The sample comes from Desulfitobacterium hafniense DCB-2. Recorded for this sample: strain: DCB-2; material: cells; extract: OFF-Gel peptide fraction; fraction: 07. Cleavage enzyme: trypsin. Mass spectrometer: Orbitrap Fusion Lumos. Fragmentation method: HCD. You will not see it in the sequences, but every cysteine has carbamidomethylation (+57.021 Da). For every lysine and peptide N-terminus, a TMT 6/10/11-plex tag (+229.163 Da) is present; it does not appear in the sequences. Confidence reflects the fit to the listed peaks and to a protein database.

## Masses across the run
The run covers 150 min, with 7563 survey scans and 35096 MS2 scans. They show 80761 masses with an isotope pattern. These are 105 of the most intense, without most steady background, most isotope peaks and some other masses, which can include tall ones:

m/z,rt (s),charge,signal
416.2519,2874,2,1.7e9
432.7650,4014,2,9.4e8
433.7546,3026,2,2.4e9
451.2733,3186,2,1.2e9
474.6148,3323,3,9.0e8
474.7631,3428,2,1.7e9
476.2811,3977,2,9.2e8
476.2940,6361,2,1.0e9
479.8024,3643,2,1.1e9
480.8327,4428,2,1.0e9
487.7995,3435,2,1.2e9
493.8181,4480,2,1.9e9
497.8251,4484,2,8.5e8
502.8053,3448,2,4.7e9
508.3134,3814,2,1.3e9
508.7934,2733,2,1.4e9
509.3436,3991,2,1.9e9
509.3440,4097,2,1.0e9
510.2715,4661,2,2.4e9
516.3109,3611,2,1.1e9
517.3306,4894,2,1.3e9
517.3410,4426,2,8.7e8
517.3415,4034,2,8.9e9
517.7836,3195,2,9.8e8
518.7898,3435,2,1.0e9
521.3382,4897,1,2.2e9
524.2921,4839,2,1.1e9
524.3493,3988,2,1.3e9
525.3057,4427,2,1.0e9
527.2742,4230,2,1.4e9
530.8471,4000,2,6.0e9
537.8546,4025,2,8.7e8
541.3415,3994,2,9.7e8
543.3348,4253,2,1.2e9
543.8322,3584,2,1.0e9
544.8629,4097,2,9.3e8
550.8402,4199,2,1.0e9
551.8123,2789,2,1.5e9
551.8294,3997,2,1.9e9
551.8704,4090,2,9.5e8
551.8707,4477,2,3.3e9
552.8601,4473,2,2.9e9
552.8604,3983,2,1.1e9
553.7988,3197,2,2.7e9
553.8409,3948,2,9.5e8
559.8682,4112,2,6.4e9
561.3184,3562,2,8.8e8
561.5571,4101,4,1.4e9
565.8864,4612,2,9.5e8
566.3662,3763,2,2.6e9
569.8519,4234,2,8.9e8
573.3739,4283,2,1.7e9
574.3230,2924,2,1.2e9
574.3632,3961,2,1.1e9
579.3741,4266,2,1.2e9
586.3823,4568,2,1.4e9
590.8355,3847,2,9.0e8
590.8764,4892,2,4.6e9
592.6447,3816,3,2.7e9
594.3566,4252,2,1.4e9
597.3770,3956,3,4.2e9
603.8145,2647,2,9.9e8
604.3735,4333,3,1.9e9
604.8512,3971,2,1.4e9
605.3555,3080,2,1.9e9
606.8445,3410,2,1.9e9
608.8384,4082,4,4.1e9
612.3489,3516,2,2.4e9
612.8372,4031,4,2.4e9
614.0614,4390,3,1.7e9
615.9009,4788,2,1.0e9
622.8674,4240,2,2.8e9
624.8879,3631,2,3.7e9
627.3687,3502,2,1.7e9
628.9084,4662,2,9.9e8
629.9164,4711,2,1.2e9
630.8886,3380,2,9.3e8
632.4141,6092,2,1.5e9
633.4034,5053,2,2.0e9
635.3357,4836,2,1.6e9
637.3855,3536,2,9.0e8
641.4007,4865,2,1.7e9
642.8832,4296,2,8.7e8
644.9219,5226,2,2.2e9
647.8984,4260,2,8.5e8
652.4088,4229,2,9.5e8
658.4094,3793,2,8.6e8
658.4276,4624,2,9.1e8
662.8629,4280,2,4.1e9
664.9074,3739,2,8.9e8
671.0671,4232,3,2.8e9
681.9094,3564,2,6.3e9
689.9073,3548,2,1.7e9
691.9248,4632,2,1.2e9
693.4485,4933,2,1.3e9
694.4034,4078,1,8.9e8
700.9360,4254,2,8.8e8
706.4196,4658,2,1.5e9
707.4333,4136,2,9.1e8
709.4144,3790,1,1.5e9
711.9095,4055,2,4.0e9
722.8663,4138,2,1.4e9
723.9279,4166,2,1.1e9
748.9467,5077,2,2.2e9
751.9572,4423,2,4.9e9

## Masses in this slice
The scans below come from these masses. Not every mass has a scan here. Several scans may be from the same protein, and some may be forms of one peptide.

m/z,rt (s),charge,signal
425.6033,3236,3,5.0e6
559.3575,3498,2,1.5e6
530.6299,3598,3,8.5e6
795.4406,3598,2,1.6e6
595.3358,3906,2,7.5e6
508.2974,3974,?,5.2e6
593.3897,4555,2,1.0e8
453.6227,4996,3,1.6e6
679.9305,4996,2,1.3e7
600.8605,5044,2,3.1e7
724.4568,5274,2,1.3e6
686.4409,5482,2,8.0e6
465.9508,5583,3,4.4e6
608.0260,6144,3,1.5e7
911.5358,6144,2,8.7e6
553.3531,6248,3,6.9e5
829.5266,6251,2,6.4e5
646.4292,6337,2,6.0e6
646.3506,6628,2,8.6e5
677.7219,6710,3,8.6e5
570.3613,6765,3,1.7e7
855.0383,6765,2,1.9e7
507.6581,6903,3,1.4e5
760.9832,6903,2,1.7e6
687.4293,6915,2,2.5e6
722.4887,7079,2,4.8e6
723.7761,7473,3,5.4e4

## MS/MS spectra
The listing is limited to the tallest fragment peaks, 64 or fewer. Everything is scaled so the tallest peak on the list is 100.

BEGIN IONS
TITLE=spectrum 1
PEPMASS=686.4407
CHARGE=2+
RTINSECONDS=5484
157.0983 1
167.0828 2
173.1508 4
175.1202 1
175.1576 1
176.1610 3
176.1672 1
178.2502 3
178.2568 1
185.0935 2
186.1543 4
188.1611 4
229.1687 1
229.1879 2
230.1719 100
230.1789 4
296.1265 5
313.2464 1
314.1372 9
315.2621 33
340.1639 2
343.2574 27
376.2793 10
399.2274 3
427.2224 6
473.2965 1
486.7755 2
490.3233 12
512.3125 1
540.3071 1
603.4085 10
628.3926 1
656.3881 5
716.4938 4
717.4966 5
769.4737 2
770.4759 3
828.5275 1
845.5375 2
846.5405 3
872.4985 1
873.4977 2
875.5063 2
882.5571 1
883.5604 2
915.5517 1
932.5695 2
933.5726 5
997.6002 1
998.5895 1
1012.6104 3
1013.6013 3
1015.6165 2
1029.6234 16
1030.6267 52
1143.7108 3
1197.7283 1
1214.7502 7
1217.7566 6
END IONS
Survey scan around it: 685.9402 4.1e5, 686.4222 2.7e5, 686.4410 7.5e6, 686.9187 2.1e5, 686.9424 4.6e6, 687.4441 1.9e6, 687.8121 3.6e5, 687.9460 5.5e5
Candidate peptides:
  IPSEILNK | 99%
Fragment ions: 230.1719 whole tag, 296.1265 internal PSE-H2O, 314.1372 internal PSE, 315.2621 a1, 343.2574 b1, 376.2793 y1, 427.2224 internal PSEI, 473.2965 y2-NH3, 490.3233 y2, 540.3071 internal PSEIL, 603.4085 y3, 628.3926 a4, 656.3881 b4, 716.4938 y4, 769.4737 b5, 845.5375 y5, 882.5571 b6, 915.5517 y6-NH3, 932.5695 y6, 1029.6234 y7

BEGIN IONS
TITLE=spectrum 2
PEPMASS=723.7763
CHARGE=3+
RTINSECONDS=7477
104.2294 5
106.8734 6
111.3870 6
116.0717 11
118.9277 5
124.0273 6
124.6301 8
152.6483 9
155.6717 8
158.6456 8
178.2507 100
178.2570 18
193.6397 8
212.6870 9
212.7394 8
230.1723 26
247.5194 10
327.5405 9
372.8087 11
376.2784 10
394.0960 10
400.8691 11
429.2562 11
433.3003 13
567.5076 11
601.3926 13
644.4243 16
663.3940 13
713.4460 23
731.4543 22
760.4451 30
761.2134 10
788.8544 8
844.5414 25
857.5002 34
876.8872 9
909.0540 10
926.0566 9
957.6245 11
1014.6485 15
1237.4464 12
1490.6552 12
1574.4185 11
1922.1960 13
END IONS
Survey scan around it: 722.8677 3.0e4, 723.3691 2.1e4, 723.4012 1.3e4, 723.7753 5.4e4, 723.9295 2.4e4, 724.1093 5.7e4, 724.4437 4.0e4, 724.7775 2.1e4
Candidate peptides:
  STLLSILGALNPPTEGK | 99%
Fragment ions: 230.1723 whole tag, 376.2784 y1, 429.2562 y6²⁺, 433.3003 y2, 644.4243 b4, 663.3940 y4, 713.4460 b5-H2O, 731.4543 b5, 760.4451 y5, 844.5414 b6, 857.5002 y6, 957.6245 b7, 1014.6485 b8

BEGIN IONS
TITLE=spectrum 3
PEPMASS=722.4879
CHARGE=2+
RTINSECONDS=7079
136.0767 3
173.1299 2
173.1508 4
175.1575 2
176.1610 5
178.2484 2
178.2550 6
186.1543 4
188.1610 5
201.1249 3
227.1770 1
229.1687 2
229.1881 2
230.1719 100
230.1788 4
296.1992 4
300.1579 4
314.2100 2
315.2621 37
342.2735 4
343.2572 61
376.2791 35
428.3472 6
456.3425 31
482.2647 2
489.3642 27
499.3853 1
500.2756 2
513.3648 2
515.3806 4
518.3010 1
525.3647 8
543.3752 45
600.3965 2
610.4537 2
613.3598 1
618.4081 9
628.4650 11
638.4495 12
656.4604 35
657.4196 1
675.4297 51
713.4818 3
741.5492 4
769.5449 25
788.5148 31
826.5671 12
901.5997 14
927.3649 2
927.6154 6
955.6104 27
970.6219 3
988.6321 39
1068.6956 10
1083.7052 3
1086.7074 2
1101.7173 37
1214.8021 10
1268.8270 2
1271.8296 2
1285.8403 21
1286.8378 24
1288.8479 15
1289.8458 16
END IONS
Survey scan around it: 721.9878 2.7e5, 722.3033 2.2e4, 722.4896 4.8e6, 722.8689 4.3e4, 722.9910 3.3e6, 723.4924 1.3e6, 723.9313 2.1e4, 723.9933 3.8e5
Candidate peptides:
  IISLIGEIK | 99%
Fragment ions: 173.1299 internal IS-CO, 201.1249 internal IS, 227.1770 internal LI, 230.1719 whole tag, 296.1992 internal ISL-H2O, 300.1579 internal IGE, 314.2100 internal ISL, 315.2621 a1, 343.2572 b1, 376.2791 y1, 428.3472 a2, 456.3425 b2, 489.3642 y2, 515.3806 a3, 525.3647 b3-H2O, 543.3752 b3, 600.3965 y3-H2O, 618.4081 y3, 628.4650 a4, 638.4495 b4-H2O, 656.4604 b4, 657.4196 y4-H2O, 675.4297 y4, 713.4818 prec-H2O²⁺, 741.5492 a5, 769.5449 b5, 788.5148 y5, 826.5671 b6, 901.5997 y6, 927.6154 a7, 955.6104 b7, 970.6219 y7-H2O, 988.6321 y7, 1068.6956 b8, 1083.7052 y8-H2O, 1101.7173 y8

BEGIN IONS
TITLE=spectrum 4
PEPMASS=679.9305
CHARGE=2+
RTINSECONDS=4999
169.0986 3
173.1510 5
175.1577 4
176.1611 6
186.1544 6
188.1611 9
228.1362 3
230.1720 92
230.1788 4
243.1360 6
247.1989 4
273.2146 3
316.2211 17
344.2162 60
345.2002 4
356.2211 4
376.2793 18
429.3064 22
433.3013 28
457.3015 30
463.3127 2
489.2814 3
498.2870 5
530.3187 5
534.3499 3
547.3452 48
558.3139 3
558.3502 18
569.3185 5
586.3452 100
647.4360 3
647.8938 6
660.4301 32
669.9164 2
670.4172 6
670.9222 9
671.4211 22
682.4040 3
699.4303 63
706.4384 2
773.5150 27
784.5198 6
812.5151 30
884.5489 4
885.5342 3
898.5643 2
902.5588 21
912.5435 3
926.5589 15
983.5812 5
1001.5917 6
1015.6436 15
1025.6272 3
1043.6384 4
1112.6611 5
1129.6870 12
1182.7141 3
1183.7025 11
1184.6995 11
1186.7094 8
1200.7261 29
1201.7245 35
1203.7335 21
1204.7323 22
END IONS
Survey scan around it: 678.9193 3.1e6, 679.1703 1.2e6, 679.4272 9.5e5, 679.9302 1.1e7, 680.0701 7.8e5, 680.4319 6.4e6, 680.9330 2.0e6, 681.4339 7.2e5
Candidate peptides:
  NLELINGK | 99%
Fragment ions: 228.1362 internal IN, 230.1720 whole tag, 243.1360 internal LE, 316.2211 a1, 344.2162 b1, 356.2211 internal LEL, 376.2793 y1, 429.3064 a2, 433.3013 y2, 457.3015 b2, 530.3187 y3-NH3, 547.3452 y3, 558.3502 a3, 569.3185 b3-NH3, 586.3452 b3, 660.4301 y4, 670.9222 prec-H2O²⁺, 671.4211 prec-NH3²⁺, 682.4040 b4-NH3, 699.4303 b4, 773.5150 y5, 784.5198 a5, 812.5151 b5, 884.5489 y6-H2O, 885.5342 y6-NH3, 898.5643 a6, 902.5588 y6, 926.5589 b6, 983.5812 b7, 1015.6436 y7

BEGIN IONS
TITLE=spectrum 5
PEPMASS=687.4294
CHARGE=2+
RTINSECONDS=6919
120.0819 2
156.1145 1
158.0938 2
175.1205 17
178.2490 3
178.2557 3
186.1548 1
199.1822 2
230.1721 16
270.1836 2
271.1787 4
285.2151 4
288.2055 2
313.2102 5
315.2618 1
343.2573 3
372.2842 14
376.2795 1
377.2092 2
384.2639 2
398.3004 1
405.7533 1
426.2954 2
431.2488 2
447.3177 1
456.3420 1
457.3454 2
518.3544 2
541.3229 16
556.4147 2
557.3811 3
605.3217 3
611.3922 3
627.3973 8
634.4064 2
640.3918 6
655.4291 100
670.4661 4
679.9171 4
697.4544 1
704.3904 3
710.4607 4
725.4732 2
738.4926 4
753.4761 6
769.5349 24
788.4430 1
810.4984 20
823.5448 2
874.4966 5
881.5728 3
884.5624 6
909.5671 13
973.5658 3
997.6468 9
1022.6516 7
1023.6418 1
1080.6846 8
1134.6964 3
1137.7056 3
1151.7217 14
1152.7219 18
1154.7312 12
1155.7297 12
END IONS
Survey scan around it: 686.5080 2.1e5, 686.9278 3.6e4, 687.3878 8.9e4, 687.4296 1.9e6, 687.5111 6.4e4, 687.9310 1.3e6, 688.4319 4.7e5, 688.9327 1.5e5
Candidate peptides:
  M[Oxidation]IDVLGVLIR | 99%
Fragment ions: 158.0938 y1-NH3, 175.1205 y1, 230.1721 whole tag, 270.1836 internal VLG, 271.1787 y2-NH3, 288.2055 y2, 377.2092 b1, 384.2639 y3-NH3, 426.2954 b2-CH4SO, 541.3229 b3-CH4SO, 557.3811 y5, 605.3217 b3, 640.3918 b4-CH4SO, 655.4291 prec-CH4SO²⁺, 670.4661 y6, 704.3904 b4, 753.4761 b5-CH4SO, 769.5349 y7, 810.4984 b6-CH4SO, 874.4966 b6, 884.5624 y8, 909.5671 b7-CH4SO, 973.5658 b7, 997.6468 y9, 1022.6516 b8-CH4SO

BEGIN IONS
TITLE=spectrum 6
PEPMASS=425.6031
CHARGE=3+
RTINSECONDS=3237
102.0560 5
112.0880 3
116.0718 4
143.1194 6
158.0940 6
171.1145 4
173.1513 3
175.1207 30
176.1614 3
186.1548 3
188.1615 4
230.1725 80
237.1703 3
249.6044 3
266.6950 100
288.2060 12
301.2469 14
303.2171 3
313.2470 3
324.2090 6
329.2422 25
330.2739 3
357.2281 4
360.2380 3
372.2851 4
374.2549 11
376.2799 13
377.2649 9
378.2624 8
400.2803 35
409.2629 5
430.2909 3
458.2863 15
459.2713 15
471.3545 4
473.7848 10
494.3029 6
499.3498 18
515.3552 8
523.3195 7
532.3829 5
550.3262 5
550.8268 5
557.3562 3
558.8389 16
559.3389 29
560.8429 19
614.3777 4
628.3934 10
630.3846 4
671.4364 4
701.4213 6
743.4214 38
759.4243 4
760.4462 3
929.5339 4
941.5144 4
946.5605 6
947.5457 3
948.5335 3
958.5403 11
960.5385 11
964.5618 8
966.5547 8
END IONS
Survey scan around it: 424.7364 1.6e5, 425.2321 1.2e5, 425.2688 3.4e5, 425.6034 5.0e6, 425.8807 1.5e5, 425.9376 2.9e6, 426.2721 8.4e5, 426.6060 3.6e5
Candidate peptides:
  VAVEDKR | 99%
Fragment ions: 102.0560 imm E, 112.0880 imm R-NH3, 143.1194 internal AV-CO, 158.0940 y1-NH3, 171.1145 internal AV, 175.1207 y1, 230.1725 whole tag, 266.6950 y2²⁺, 301.2469 a1, 324.2090 y3²⁺, 329.2422 b1, 372.2851 a2, 400.2803 b2, 471.3545 a3, 473.7848 y6²⁺, 499.3498 b3, 515.3552 y2-NH3, 532.3829 y2, 628.3934 b4, 630.3846 y3-NH3, 743.4214 b5, 759.4243 y4-NH3, 929.5339 y6-NH3, 946.5605 y6

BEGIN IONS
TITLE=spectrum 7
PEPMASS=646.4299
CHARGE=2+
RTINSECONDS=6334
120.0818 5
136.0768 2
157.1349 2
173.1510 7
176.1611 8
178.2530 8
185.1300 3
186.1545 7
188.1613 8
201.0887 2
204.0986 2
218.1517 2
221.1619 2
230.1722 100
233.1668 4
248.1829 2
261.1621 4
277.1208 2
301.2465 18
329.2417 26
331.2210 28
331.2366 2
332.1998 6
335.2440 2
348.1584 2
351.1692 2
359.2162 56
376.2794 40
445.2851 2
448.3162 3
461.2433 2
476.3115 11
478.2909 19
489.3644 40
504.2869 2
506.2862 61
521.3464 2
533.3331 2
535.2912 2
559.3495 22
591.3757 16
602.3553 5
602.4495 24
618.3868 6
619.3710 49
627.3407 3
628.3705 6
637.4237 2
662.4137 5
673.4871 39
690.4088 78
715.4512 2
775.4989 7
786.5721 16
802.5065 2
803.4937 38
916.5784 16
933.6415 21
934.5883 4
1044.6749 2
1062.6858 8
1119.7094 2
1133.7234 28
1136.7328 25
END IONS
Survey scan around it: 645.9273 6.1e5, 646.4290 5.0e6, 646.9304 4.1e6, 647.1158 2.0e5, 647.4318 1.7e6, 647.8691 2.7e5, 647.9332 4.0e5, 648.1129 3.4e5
Candidate peptides:
  EFIAILK | 50%
  EFIALLK | 50%
The sequence fits with Ile and with Leu.
Fragment ions for the first candidate: 120.0818 imm F, 157.1349 internal IA-CO, 185.1300 internal IA, 230.1722 whole tag, 233.1668 internal FI-CO, 261.1621 internal FI, 331.2210 a1, 332.1998 internal FIA, 359.2162 b1, 376.2794 y1, 445.2851 internal FIAI, 478.2909 a2, 489.3644 y2, 506.2862 b2, 591.3757 a3, 602.4495 y3, 619.3710 b3, 637.4237 prec-H2O²⁺, 662.4137 a4, 673.4871 y4, 690.4088 b4, 775.4989 a5, 786.5721 y5, 803.4937 b5, 916.5784 b6, 933.6415 y6

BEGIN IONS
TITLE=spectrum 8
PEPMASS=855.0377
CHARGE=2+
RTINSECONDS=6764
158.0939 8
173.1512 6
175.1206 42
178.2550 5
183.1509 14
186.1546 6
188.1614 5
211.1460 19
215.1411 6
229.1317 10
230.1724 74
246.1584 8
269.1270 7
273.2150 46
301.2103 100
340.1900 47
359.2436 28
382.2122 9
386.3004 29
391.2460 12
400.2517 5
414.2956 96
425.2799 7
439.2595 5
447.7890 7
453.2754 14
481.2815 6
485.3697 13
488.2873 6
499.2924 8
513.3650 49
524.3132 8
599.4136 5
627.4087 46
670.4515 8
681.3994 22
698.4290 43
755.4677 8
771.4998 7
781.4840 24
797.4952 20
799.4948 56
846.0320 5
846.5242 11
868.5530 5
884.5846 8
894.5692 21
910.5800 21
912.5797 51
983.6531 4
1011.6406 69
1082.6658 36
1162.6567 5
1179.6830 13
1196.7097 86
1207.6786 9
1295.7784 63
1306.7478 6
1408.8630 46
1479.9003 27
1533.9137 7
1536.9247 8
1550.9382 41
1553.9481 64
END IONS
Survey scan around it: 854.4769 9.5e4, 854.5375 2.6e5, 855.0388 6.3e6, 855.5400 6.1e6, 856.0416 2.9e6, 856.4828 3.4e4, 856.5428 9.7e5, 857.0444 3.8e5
Candidate peptides:
  ALVNATLVPLEIAR | 99%
Fragment ions: 158.0939 y1-NH3, 175.1206 y1, 183.1509 internal PL-CO, 211.1460 internal PL, 215.1411 internal TL, 229.1317 y2-NH3, 230.1724 whole tag, 246.1584 y2, 273.2150 a1, 301.2103 b1, 340.1900 internal PLE, 359.2436 y3, 386.3004 a2, 414.2956 b2, 439.2595 internal VPLE, 453.2754 internal PLEI, 485.3697 a3, 488.2873 y4, 513.3650 b3, 524.3132 internal PLEIA, 599.4136 a4, 627.4087 b4, 681.3994 y6-NH3, 698.4290 y6, 771.4998 a6, 781.4840 b6-H2O, 797.4952 y7, 799.4948 b6, 846.0320 prec-H2O²⁺, 846.5242 prec-NH3²⁺, 884.5846 a7, 894.5692 b7-H2O, 910.5800 y8, 912.5797 b7, 983.6531 a8, 1011.6406 b8, 1082.6658 y10, 1179.6830 y11-NH3, 1196.7097 y11, 1295.7784 y12, 1408.8630 y13

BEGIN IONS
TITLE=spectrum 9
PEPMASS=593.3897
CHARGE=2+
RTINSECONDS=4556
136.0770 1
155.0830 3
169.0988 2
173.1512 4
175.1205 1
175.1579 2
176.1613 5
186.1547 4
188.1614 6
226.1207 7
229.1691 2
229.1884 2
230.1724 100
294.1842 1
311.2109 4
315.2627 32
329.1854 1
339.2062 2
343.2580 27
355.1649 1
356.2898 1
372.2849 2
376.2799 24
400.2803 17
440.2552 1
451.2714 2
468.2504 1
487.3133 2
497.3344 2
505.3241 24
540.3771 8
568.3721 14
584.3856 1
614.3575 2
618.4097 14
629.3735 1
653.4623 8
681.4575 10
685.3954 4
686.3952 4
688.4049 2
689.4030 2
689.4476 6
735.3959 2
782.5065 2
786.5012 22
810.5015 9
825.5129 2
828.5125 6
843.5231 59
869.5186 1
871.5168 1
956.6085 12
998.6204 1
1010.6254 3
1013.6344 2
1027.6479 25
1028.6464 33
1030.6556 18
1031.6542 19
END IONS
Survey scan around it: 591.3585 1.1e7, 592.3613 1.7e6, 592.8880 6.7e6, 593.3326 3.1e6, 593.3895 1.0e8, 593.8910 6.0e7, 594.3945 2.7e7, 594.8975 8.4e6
Candidate peptides:
  IGPAIEK | 99%
Fragment ions: 155.0830 internal GP, 169.0988 internal PA, 226.1207 internal GPA, 230.1724 whole tag, 315.2627 a1, 339.2062 internal GPAI, 343.2580 b1, 372.2849 a2, 376.2799 y1, 400.2803 b2, 487.3133 y2-H2O, 497.3344 b3, 505.3241 y2, 540.3771 a4, 568.3721 b4, 584.3856 prec-H2O²⁺, 618.4097 y3, 653.4623 a5, 681.4575 b5, 689.4476 y4, 782.5065 a6, 786.5012 y5, 810.5015 b6, 825.5129 y6-H2O, 843.5231 y6

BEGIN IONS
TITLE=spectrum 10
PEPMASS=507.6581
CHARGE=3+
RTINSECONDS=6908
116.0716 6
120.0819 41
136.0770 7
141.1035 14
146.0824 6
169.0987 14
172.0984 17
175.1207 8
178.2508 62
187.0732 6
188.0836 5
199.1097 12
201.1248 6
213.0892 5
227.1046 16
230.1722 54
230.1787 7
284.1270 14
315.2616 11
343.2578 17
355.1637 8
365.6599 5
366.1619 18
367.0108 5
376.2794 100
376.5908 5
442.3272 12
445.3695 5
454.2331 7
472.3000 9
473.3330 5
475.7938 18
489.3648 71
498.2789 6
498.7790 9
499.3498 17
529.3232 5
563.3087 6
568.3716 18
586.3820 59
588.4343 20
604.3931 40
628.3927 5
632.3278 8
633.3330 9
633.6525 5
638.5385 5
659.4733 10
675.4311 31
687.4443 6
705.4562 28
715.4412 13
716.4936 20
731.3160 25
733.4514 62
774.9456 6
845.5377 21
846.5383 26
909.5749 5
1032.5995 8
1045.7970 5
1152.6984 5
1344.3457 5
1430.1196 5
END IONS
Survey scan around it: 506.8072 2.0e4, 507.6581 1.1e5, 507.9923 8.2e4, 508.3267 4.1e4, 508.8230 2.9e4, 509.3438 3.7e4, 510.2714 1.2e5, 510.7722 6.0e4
Candidate peptides:
  IVGSFIADLK | 99%
Fragment ions: 120.0819 imm F, 187.0732 internal AD, 230.1722 whole tag, 315.2616 a1, 343.2578 b1, 376.2794 y1, 442.3272 b2, 489.3648 y2, 499.3498 b3, 568.3716 b4-H2O, 586.3820 b4, 604.3931 y3, 675.4311 y4, 705.4562 a5, 715.4412 b5-H2O, 733.4514 b5, 846.5383 b6, 1032.5995 b8

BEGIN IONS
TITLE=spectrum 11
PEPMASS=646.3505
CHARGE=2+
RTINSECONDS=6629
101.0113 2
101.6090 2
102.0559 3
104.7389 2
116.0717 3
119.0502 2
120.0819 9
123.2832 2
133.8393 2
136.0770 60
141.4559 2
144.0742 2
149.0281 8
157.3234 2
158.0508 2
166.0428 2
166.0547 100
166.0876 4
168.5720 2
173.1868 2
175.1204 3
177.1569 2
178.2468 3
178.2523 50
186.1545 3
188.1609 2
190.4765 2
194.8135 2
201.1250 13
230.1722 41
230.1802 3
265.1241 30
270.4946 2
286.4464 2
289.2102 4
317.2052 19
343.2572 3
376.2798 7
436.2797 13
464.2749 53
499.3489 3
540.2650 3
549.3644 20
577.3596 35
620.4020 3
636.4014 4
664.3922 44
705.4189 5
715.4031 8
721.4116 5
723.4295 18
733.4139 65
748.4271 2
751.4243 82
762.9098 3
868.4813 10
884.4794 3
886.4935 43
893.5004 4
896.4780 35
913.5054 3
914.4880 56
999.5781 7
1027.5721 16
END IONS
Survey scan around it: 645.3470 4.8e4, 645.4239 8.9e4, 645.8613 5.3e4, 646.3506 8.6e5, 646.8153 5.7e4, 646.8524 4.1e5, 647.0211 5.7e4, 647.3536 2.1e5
Candidate peptides:
  SFISSYLVM[Oxidation] | 99%
Fragment ions: 102.0559 y1-CH4SO, 120.0819 imm F, 136.0770 imm Y, 166.0547 y1, 201.1250 y2-CH4SO, 230.1722 whole tag, 265.1241 y2, 289.2102 a1, 317.2052 b1, 436.2797 a2, 464.2749 b2, 549.3644 a3, 577.3596 b3, 636.4014 a4, 664.3922 b4, 723.4295 a5, 733.4139 b5-H2O, 751.4243 b5, 886.4935 a6, 896.4780 b6-H2O, 914.4880 b6, 999.5781 a7, 1027.5721 b7

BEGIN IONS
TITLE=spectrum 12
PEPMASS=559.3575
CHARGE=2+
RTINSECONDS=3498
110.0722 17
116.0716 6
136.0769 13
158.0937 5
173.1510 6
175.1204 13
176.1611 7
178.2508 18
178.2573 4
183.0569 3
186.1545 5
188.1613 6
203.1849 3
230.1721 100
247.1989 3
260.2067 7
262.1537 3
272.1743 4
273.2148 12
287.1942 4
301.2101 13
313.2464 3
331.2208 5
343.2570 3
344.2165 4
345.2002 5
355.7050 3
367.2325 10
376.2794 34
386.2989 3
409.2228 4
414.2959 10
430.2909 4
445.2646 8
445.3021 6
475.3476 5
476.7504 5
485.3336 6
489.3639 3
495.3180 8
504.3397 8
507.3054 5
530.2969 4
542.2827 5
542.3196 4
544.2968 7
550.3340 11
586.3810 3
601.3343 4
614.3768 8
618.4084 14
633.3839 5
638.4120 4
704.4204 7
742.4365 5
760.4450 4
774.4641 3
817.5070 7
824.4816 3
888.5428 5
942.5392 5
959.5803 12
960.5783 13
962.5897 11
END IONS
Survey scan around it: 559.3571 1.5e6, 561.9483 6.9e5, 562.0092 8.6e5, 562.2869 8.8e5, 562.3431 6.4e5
Candidate peptides: unknown

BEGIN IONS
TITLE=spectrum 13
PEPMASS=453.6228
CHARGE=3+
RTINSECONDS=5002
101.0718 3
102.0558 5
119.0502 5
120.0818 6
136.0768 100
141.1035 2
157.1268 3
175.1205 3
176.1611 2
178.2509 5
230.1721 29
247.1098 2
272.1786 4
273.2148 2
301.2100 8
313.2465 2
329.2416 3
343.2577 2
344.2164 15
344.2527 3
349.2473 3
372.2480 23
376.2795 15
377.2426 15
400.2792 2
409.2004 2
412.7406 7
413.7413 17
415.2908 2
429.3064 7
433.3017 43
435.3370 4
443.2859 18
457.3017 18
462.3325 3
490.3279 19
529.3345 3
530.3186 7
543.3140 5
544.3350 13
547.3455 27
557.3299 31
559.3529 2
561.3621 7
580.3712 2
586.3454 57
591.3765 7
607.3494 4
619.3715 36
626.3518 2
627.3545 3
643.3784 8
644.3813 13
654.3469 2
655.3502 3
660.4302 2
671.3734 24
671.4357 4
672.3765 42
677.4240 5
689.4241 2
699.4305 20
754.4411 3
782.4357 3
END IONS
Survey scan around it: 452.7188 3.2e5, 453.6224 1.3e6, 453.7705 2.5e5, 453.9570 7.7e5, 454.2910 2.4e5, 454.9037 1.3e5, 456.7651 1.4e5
The same neutral mass as scan 4, at another charge and at about the same time. Recurring here: scan 4's b1, b2, b3, b4, y1, y2, y3 and y4.
Candidate peptides:
  NLELINGK | 99%
Fragment ions: 102.0558 imm E, 230.1721 whole tag, 344.2164 b1, 376.2795 y1, 415.2908 y2-H2O, 429.3064 a2, 433.3017 y2, 457.3017 b2, 529.3345 y3-H2O, 530.3186 y3-NH3, 547.3455 y3, 586.3454 b3, 660.4302 y4, 671.4357 a4, 699.4305 b4

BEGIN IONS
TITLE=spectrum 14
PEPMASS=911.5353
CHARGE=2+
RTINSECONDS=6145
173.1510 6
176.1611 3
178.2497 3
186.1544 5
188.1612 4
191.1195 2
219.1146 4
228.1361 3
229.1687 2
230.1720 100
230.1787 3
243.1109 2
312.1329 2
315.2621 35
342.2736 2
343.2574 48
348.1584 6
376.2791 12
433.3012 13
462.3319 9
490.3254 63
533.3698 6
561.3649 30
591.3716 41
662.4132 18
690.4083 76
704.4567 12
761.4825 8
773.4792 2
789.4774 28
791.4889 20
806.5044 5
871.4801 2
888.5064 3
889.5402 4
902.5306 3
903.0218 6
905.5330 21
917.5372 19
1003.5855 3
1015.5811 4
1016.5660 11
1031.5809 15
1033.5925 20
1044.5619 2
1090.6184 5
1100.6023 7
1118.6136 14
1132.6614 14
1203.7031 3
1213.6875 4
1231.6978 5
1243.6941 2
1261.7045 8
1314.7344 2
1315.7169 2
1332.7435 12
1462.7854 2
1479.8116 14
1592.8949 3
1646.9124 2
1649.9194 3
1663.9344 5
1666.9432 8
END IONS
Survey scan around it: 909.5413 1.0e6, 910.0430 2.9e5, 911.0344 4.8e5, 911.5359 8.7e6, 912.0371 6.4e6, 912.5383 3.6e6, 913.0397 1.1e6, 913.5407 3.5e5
Candidate peptides:
  IFAEVQNSITGGK | 99%
Fragment ions: 191.1195 internal FA-CO, 219.1146 internal FA, 228.1361 internal VQ, 230.1720 whole tag, 243.1109 internal QN, 315.2621 a1, 343.2574 b1, 348.1584 internal FAE, 376.2791 y1, 433.3012 y2, 462.3319 a2, 490.3254 b2, 533.3698 a3, 561.3649 b3, 591.3716 y4, 662.4132 a4, 690.4083 b4, 704.4567 y5, 761.4825 a5, 773.4792 y6-H2O, 789.4774 b5, 791.4889 y6, 888.5064 y7-NH3, 889.5402 a6, 902.5306 prec-H2O²⁺, 903.0218 prec-NH3²⁺, 905.5330 y7, 917.5372 b6, 1003.5855 a7, 1015.5811 y8-H2O, 1016.5660 y8-NH3, 1031.5809 b7, 1033.5925 y8, 1090.6184 a8, 1100.6023 b8-H2O, 1118.6136 b8, 1132.6614 y9, 1203.7031 a9, 1213.6875 b9-H2O, 1231.6978 b9, 1243.6941 y10-H2O, 1261.7045 y10, 1314.7344 b10-H2O, 1315.7169 b10-NH3, 1332.7435 b10, 1462.7854 y12-NH3, 1479.8116 y12

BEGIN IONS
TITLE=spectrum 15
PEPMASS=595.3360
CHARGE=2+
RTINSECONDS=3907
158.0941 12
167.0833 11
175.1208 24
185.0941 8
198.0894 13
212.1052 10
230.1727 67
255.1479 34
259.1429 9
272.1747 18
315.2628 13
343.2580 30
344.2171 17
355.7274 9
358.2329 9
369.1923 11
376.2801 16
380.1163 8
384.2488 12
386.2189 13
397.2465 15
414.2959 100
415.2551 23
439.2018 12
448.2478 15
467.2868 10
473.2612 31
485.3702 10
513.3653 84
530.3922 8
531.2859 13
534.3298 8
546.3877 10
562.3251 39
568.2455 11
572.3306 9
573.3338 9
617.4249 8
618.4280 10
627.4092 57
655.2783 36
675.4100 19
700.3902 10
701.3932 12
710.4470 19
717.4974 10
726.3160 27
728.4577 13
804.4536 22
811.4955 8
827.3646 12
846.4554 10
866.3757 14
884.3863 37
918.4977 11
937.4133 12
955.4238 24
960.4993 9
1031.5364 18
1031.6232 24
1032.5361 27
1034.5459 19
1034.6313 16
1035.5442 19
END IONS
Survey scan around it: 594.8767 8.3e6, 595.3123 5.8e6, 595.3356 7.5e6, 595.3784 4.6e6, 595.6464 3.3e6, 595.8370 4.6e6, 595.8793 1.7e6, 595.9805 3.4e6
Candidate peptides:
  NAFIENPR | 99%
Fragment ions: 158.0941 y1-NH3, 175.1208 y1, 230.1727 whole tag, 255.1479 y2-NH3, 272.1747 y2, 344.2171 b1, 369.1923 y3-NH3, 386.2189 y3, 397.2465 b2-H2O, 415.2551 b2, 534.3298 a3, 562.3251 b3, 675.4100 b4, 804.4536 b5, 846.4554 y7, 918.4977 b6

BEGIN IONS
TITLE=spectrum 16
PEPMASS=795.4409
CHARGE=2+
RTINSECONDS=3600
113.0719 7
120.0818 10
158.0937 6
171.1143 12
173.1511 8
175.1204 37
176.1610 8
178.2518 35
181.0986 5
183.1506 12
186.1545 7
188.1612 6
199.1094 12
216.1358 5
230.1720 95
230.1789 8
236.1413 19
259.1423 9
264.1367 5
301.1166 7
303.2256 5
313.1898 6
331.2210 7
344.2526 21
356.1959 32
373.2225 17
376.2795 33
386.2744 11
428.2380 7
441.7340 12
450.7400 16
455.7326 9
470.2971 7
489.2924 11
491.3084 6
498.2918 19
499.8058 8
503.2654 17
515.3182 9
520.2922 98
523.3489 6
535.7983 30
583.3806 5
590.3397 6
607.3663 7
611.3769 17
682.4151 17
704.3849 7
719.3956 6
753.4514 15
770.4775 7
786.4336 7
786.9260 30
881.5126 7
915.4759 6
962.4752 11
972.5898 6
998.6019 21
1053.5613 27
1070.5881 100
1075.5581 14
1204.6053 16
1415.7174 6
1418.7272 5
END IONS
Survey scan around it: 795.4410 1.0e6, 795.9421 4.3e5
Candidate peptides:
  REIAAQGDFPTR | 99%
Fragment ions: 120.0818 imm F, 158.0937 y1-NH3, 171.1143 internal PT-CO, 175.1204 y1, 181.0986 internal PT-H2O, 199.1094 internal PT, 230.1720 whole tag, 259.1423 y2-NH3, 301.1166 internal QGD, 356.1959 y3-NH3, 373.2225 y3, 386.2744 b1, 498.2918 b2-NH3, 503.2654 y4-NH3, 515.3182 b2, 520.2922 y4, 535.7983 b8²⁺, 611.3769 b3-NH3, 682.4151 b4-NH3, 753.4514 b5-NH3, 770.4775 b5, 786.4336 prec-H2O²⁺, 786.9260 prec-NH3²⁺, 881.5126 b6-NH3, 962.4752 y9, 1053.5613 b8-NH3, 1070.5881 b8, 1075.5581 y10, 1204.6053 y11

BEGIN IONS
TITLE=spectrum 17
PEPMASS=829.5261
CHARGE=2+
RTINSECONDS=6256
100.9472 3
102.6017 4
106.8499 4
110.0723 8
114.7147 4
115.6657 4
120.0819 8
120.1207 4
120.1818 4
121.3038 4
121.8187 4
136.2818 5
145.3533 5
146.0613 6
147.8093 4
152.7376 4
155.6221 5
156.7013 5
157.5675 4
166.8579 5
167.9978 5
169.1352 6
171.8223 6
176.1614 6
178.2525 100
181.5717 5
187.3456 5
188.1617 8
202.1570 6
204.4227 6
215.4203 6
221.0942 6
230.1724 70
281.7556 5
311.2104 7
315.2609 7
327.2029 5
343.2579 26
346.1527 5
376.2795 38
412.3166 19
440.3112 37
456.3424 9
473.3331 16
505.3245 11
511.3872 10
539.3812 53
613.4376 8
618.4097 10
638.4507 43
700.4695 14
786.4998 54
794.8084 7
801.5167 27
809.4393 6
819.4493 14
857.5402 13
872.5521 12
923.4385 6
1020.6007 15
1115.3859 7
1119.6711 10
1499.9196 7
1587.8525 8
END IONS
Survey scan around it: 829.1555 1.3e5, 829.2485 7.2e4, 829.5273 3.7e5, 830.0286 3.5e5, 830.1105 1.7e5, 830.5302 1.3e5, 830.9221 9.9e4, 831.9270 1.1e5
Candidate peptides:
  PLVVYAPALEK | 99%
Fragment ions: 230.1724 whole tag, 376.2795 y1, 412.3166 a2, 440.3112 b2, 505.3245 y2, 511.3872 a3, 539.3812 b3, 618.4097 y3, 638.4507 b4, 786.4998 y5, 801.5167 b5, 857.5402 y6, 872.5521 b6, 1020.6007 y7, 1119.6711 y8

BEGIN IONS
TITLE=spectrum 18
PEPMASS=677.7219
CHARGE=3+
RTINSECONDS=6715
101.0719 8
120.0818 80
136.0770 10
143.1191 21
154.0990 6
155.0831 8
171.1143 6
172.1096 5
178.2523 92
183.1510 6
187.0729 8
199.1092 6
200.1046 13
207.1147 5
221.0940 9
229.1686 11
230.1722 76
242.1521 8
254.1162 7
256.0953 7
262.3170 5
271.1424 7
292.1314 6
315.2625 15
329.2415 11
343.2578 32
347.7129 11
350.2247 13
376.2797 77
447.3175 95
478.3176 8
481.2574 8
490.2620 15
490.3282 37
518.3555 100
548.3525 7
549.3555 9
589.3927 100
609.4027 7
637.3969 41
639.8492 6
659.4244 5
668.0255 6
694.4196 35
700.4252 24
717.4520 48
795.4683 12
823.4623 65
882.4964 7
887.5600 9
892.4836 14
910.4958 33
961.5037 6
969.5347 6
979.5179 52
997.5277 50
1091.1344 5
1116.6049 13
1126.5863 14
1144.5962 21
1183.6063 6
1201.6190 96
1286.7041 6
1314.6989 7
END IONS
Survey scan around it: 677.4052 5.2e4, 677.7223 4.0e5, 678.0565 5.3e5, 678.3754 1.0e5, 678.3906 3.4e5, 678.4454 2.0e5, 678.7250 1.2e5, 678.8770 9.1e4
Candidate peptides:
  IFFGESSFGIQAAAK | 99%
Fragment ions: 101.0719 imm Q, 120.0818 imm F, 143.1191 internal GI-CO, 171.1143 internal GI, 172.1096 internal QA-CO, 187.0729 internal GE, 200.1046 internal QA, 230.1722 whole tag, 242.1521 internal IQ, 271.1424 internal QAA, 292.1314 internal SFG, 315.2625 a1, 343.2578 b1, 376.2797 y1, 447.3175 y2, 490.3282 b2, 518.3555 y3, 589.3927 y4, 609.4027 a3, 637.3969 b3, 694.4196 b4, 700.4252 y5-NH3, 717.4520 y5, 795.4683 a5, 823.4623 b5, 882.4964 a6, 887.5600 y7, 892.4836 b6-H2O, 910.4958 b6, 969.5347 a7, 979.5179 b7-H2O, 997.5277 b7, 1116.6049 a8, 1126.5863 b8-H2O, 1144.5962 b8, 1183.6063 b9-H2O, 1201.6190 b9, 1286.7041 a10, 1314.6989 b10

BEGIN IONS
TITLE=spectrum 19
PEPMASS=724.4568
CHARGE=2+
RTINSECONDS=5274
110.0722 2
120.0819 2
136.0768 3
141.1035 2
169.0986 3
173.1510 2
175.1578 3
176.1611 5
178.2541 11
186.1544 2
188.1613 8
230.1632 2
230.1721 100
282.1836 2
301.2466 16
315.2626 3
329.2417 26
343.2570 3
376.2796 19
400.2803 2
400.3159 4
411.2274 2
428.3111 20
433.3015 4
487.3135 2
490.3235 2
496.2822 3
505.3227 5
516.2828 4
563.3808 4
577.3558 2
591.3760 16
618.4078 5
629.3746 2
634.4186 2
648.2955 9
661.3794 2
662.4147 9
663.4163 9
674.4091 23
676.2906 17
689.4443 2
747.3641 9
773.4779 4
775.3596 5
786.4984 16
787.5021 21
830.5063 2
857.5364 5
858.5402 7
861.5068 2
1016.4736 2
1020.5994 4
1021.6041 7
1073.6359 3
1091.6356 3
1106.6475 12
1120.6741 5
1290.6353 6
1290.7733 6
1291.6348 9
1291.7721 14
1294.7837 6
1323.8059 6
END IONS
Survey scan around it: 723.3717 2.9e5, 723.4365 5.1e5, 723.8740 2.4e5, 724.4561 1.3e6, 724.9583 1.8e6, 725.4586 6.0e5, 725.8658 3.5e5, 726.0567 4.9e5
Compared with scan 17, this peptide measures about 210.14 Da lighter. Recurring here: that scan's y1, y2, y3, y5, y6 and y7. Moved by the same mass: that scan's b3 to 329.2417 (b1 here), b4 to 428.3111 (b2 here), b5 to 591.3760 (b3 here), b6 to 662.4147 (b4 here).
Candidate peptides:
  VVYAPALEK | 99%
Fragment ions: 136.0768 imm Y, 230.1721 whole tag, 282.1836 internal PAL, 301.2466 a1, 329.2417 b1, 376.2796 y1, 400.3159 a2, 411.2274 internal PALE, 428.3111 b2, 487.3135 y2-H2O, 505.3227 y2, 563.3808 a3, 591.3760 b3, 618.4078 y3, 634.4186 a4, 662.4147 b4, 689.4443 y4, 786.4984 y5, 830.5063 b6, 857.5364 y6, 1020.5994 y7

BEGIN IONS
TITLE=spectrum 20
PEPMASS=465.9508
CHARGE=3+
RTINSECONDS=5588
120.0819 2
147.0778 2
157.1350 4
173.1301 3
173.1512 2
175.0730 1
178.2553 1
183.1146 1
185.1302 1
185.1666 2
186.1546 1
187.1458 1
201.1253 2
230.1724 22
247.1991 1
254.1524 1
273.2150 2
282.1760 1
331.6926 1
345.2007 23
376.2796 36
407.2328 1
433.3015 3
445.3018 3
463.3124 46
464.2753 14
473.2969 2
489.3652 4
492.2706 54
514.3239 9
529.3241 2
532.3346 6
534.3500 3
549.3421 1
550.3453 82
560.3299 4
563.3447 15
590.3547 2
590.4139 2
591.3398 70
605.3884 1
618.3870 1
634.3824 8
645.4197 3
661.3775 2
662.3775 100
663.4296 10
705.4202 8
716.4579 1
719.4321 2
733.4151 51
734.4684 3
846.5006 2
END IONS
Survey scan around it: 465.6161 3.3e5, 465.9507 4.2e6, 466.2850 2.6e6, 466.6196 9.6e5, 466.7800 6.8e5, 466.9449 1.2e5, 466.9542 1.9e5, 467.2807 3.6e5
Candidate peptides:
  DFVAALSSK | 99%
Fragment ions: 120.0819 imm F, 147.0778 internal SS-CO, 157.1350 internal AL-CO, 173.1301 internal LS-CO, 175.0730 internal SS, 183.1146 internal LS-H2O, 185.1302 internal AL, 201.1253 internal LS, 230.1724 whole tag, 345.2007 b1, 376.2796 y1, 445.3018 y2-H2O, 463.3124 y2, 464.2753 a2, 492.2706 b2, 532.3346 y3-H2O, 550.3453 y3, 563.3447 a3, 591.3398 b3, 634.3824 a4, 645.4197 y4-H2O, 662.3775 b4, 663.4296 y4, 705.4202 a5, 716.4579 y5-H2O, 733.4151 b5, 734.4684 y5, 846.5006 b6

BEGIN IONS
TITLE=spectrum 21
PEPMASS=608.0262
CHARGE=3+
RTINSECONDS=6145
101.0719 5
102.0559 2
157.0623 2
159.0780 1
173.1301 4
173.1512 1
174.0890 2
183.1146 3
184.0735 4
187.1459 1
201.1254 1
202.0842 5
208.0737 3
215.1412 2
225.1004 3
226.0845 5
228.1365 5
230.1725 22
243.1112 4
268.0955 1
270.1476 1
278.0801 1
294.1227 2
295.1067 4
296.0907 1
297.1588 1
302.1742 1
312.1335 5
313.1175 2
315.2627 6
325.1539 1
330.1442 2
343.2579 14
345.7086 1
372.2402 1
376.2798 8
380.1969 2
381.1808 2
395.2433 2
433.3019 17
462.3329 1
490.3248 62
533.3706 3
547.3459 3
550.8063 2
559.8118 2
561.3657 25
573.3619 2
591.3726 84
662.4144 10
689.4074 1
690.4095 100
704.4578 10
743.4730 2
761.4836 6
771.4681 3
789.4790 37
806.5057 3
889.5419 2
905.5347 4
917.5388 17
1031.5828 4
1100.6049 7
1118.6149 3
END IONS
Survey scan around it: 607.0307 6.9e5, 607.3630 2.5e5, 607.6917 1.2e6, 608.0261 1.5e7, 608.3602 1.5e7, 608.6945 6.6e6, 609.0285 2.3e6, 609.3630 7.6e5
Same neutral mass as scan 14, at another charge and at about the same time. The peaks in common include that scan's b6, b7, b8, y1, y2, y4, y5 and y7.
Candidate peptides:
  IFAEVQNSITGGK | 99%
Fragment ions: 101.0719 imm Q, 102.0559 imm E, 159.0780 internal TG, 173.1301 internal SI-CO, 174.0890 internal NS-CO, 183.1146 internal SI-H2O, 184.0735 internal NS-H2O, 187.1459 internal IT-CO, 201.1254 internal SI, 202.0842 internal NS, 215.1412 internal IT, 228.1365 internal VQ, 230.1725 whole tag, 243.1112 internal QN, 302.1742 internal SIT, 312.1335 internal QNS-H2O, 315.2627 a1, 330.1442 internal QNS, 343.2579 b1, 376.2798 y1, 433.3019 y2, 462.3329 a2, 490.3248 b2, 533.3706 a3, 561.3657 b3, 573.3619 y4-H2O, 591.3726 y4, 662.4144 a4, 690.4095 b4, 704.4578 y5, 761.4836 a5, 771.4681 b5-H2O, 789.4790 b5, 889.5419 a6, 905.5347 y7, 917.5388 b6, 1031.5828 b7, 1100.6049 b8-H2O, 1118.6149 b8

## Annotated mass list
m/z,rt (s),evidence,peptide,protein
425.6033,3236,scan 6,VAVEDKR,Penicillin-binding protein 1A (B8G0N4)
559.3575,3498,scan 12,not assigned,-
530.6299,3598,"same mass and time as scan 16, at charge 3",REIAAQGDFPTR,Penicillin-binding protein 1A (B8G0N4)
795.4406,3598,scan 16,REIAAQGDFPTR,Penicillin-binding protein 1A (B8G0N4)
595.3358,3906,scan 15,NAFIENPR,Penicillin-binding protein 1A (B8G0N4)
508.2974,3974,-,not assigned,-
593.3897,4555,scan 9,IGPAIEK,dapF
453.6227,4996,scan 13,NLELINGK,Putative ATP-dependent helicase (B8FT03)
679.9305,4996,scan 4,NLELINGK,Putative ATP-dependent helicase (B8FT03)
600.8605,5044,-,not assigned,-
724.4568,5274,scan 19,VVYAPALEK,Penicillin-binding protein 1A (B8G0N4)
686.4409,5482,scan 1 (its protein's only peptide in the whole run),IPSEILNK,Metal dependent phosphohydrolase (B8G2K4) (rests on one peptide)
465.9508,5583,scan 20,DFVAALSSK,Formiminotransferase-cyclodeaminase (B8FUX7)
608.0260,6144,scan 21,IFAEVQNSITGGK,Formiminotransferase-cyclodeaminase (B8FUX7)
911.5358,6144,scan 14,IFAEVQNSITGGK,Formiminotransferase-cyclodeaminase (B8FUX7)
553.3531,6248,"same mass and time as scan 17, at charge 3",PLVVYAPALEK,Penicillin-binding protein 1A (B8G0N4)
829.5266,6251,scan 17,PLVVYAPALEK,Penicillin-binding protein 1A (B8G0N4)
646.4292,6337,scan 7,EFIAILK (I or L uncertain),"Transcriptional regulator, LysR family (B8G0C5)"
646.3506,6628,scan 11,SFISSYLVM[Oxidation],Putative ATP-dependent helicase (B8FT03)
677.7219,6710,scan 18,IFFGESSFGIQAAAK,Penicillin-binding protein 1A (B8G0N4)
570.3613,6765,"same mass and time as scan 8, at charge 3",ALVNATLVPLEIAR,Formiminotransferase-cyclodeaminase (B8FUX7)
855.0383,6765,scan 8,ALVNATLVPLEIAR,Formiminotransferase-cyclodeaminase (B8FUX7)
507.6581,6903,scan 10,IVGSFIADLK,Penicillin-binding protein 1A (B8G0N4)
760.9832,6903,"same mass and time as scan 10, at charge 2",IVGSFIADLK,Penicillin-binding protein 1A (B8G0N4)
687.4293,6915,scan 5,M[Oxidation]IDVLGVLIR,Putative ATP-dependent helicase (B8FT03)
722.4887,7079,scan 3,IISLIGEIK,Putative ATP-dependent helicase (B8FT03)
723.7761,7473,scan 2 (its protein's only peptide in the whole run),STLLSILGALNPPTEGK,ABC transporter related (B8G2A8) (rests on one peptide)

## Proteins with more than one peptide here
- Scans 3, 4, 5, 11 and 13: 4 peptides of Putative ATP-dependent helicase (Dhaf_4009, B8FT03). These scans cover residues 458-466, 491-500, 562-570 and 668-675 of its 677 residues.
- Scans 6, 10, 15, 16, 17, 18 and 19: 7 peptides of Penicillin-binding protein 1A (Dhaf_0235, B8G0N4). These scans cover residues 102-108, 120-129, 147-154, 188-202, 399-409 and 691-702 of its 880 residues.
- Scans 8, 14, 20 and 21: 3 peptides of Formiminotransferase-cyclodeaminase (Dhaf_0556, B8FUX7). These scans cover residues 8-16, 109-122 and 198-210 of its 212 residues.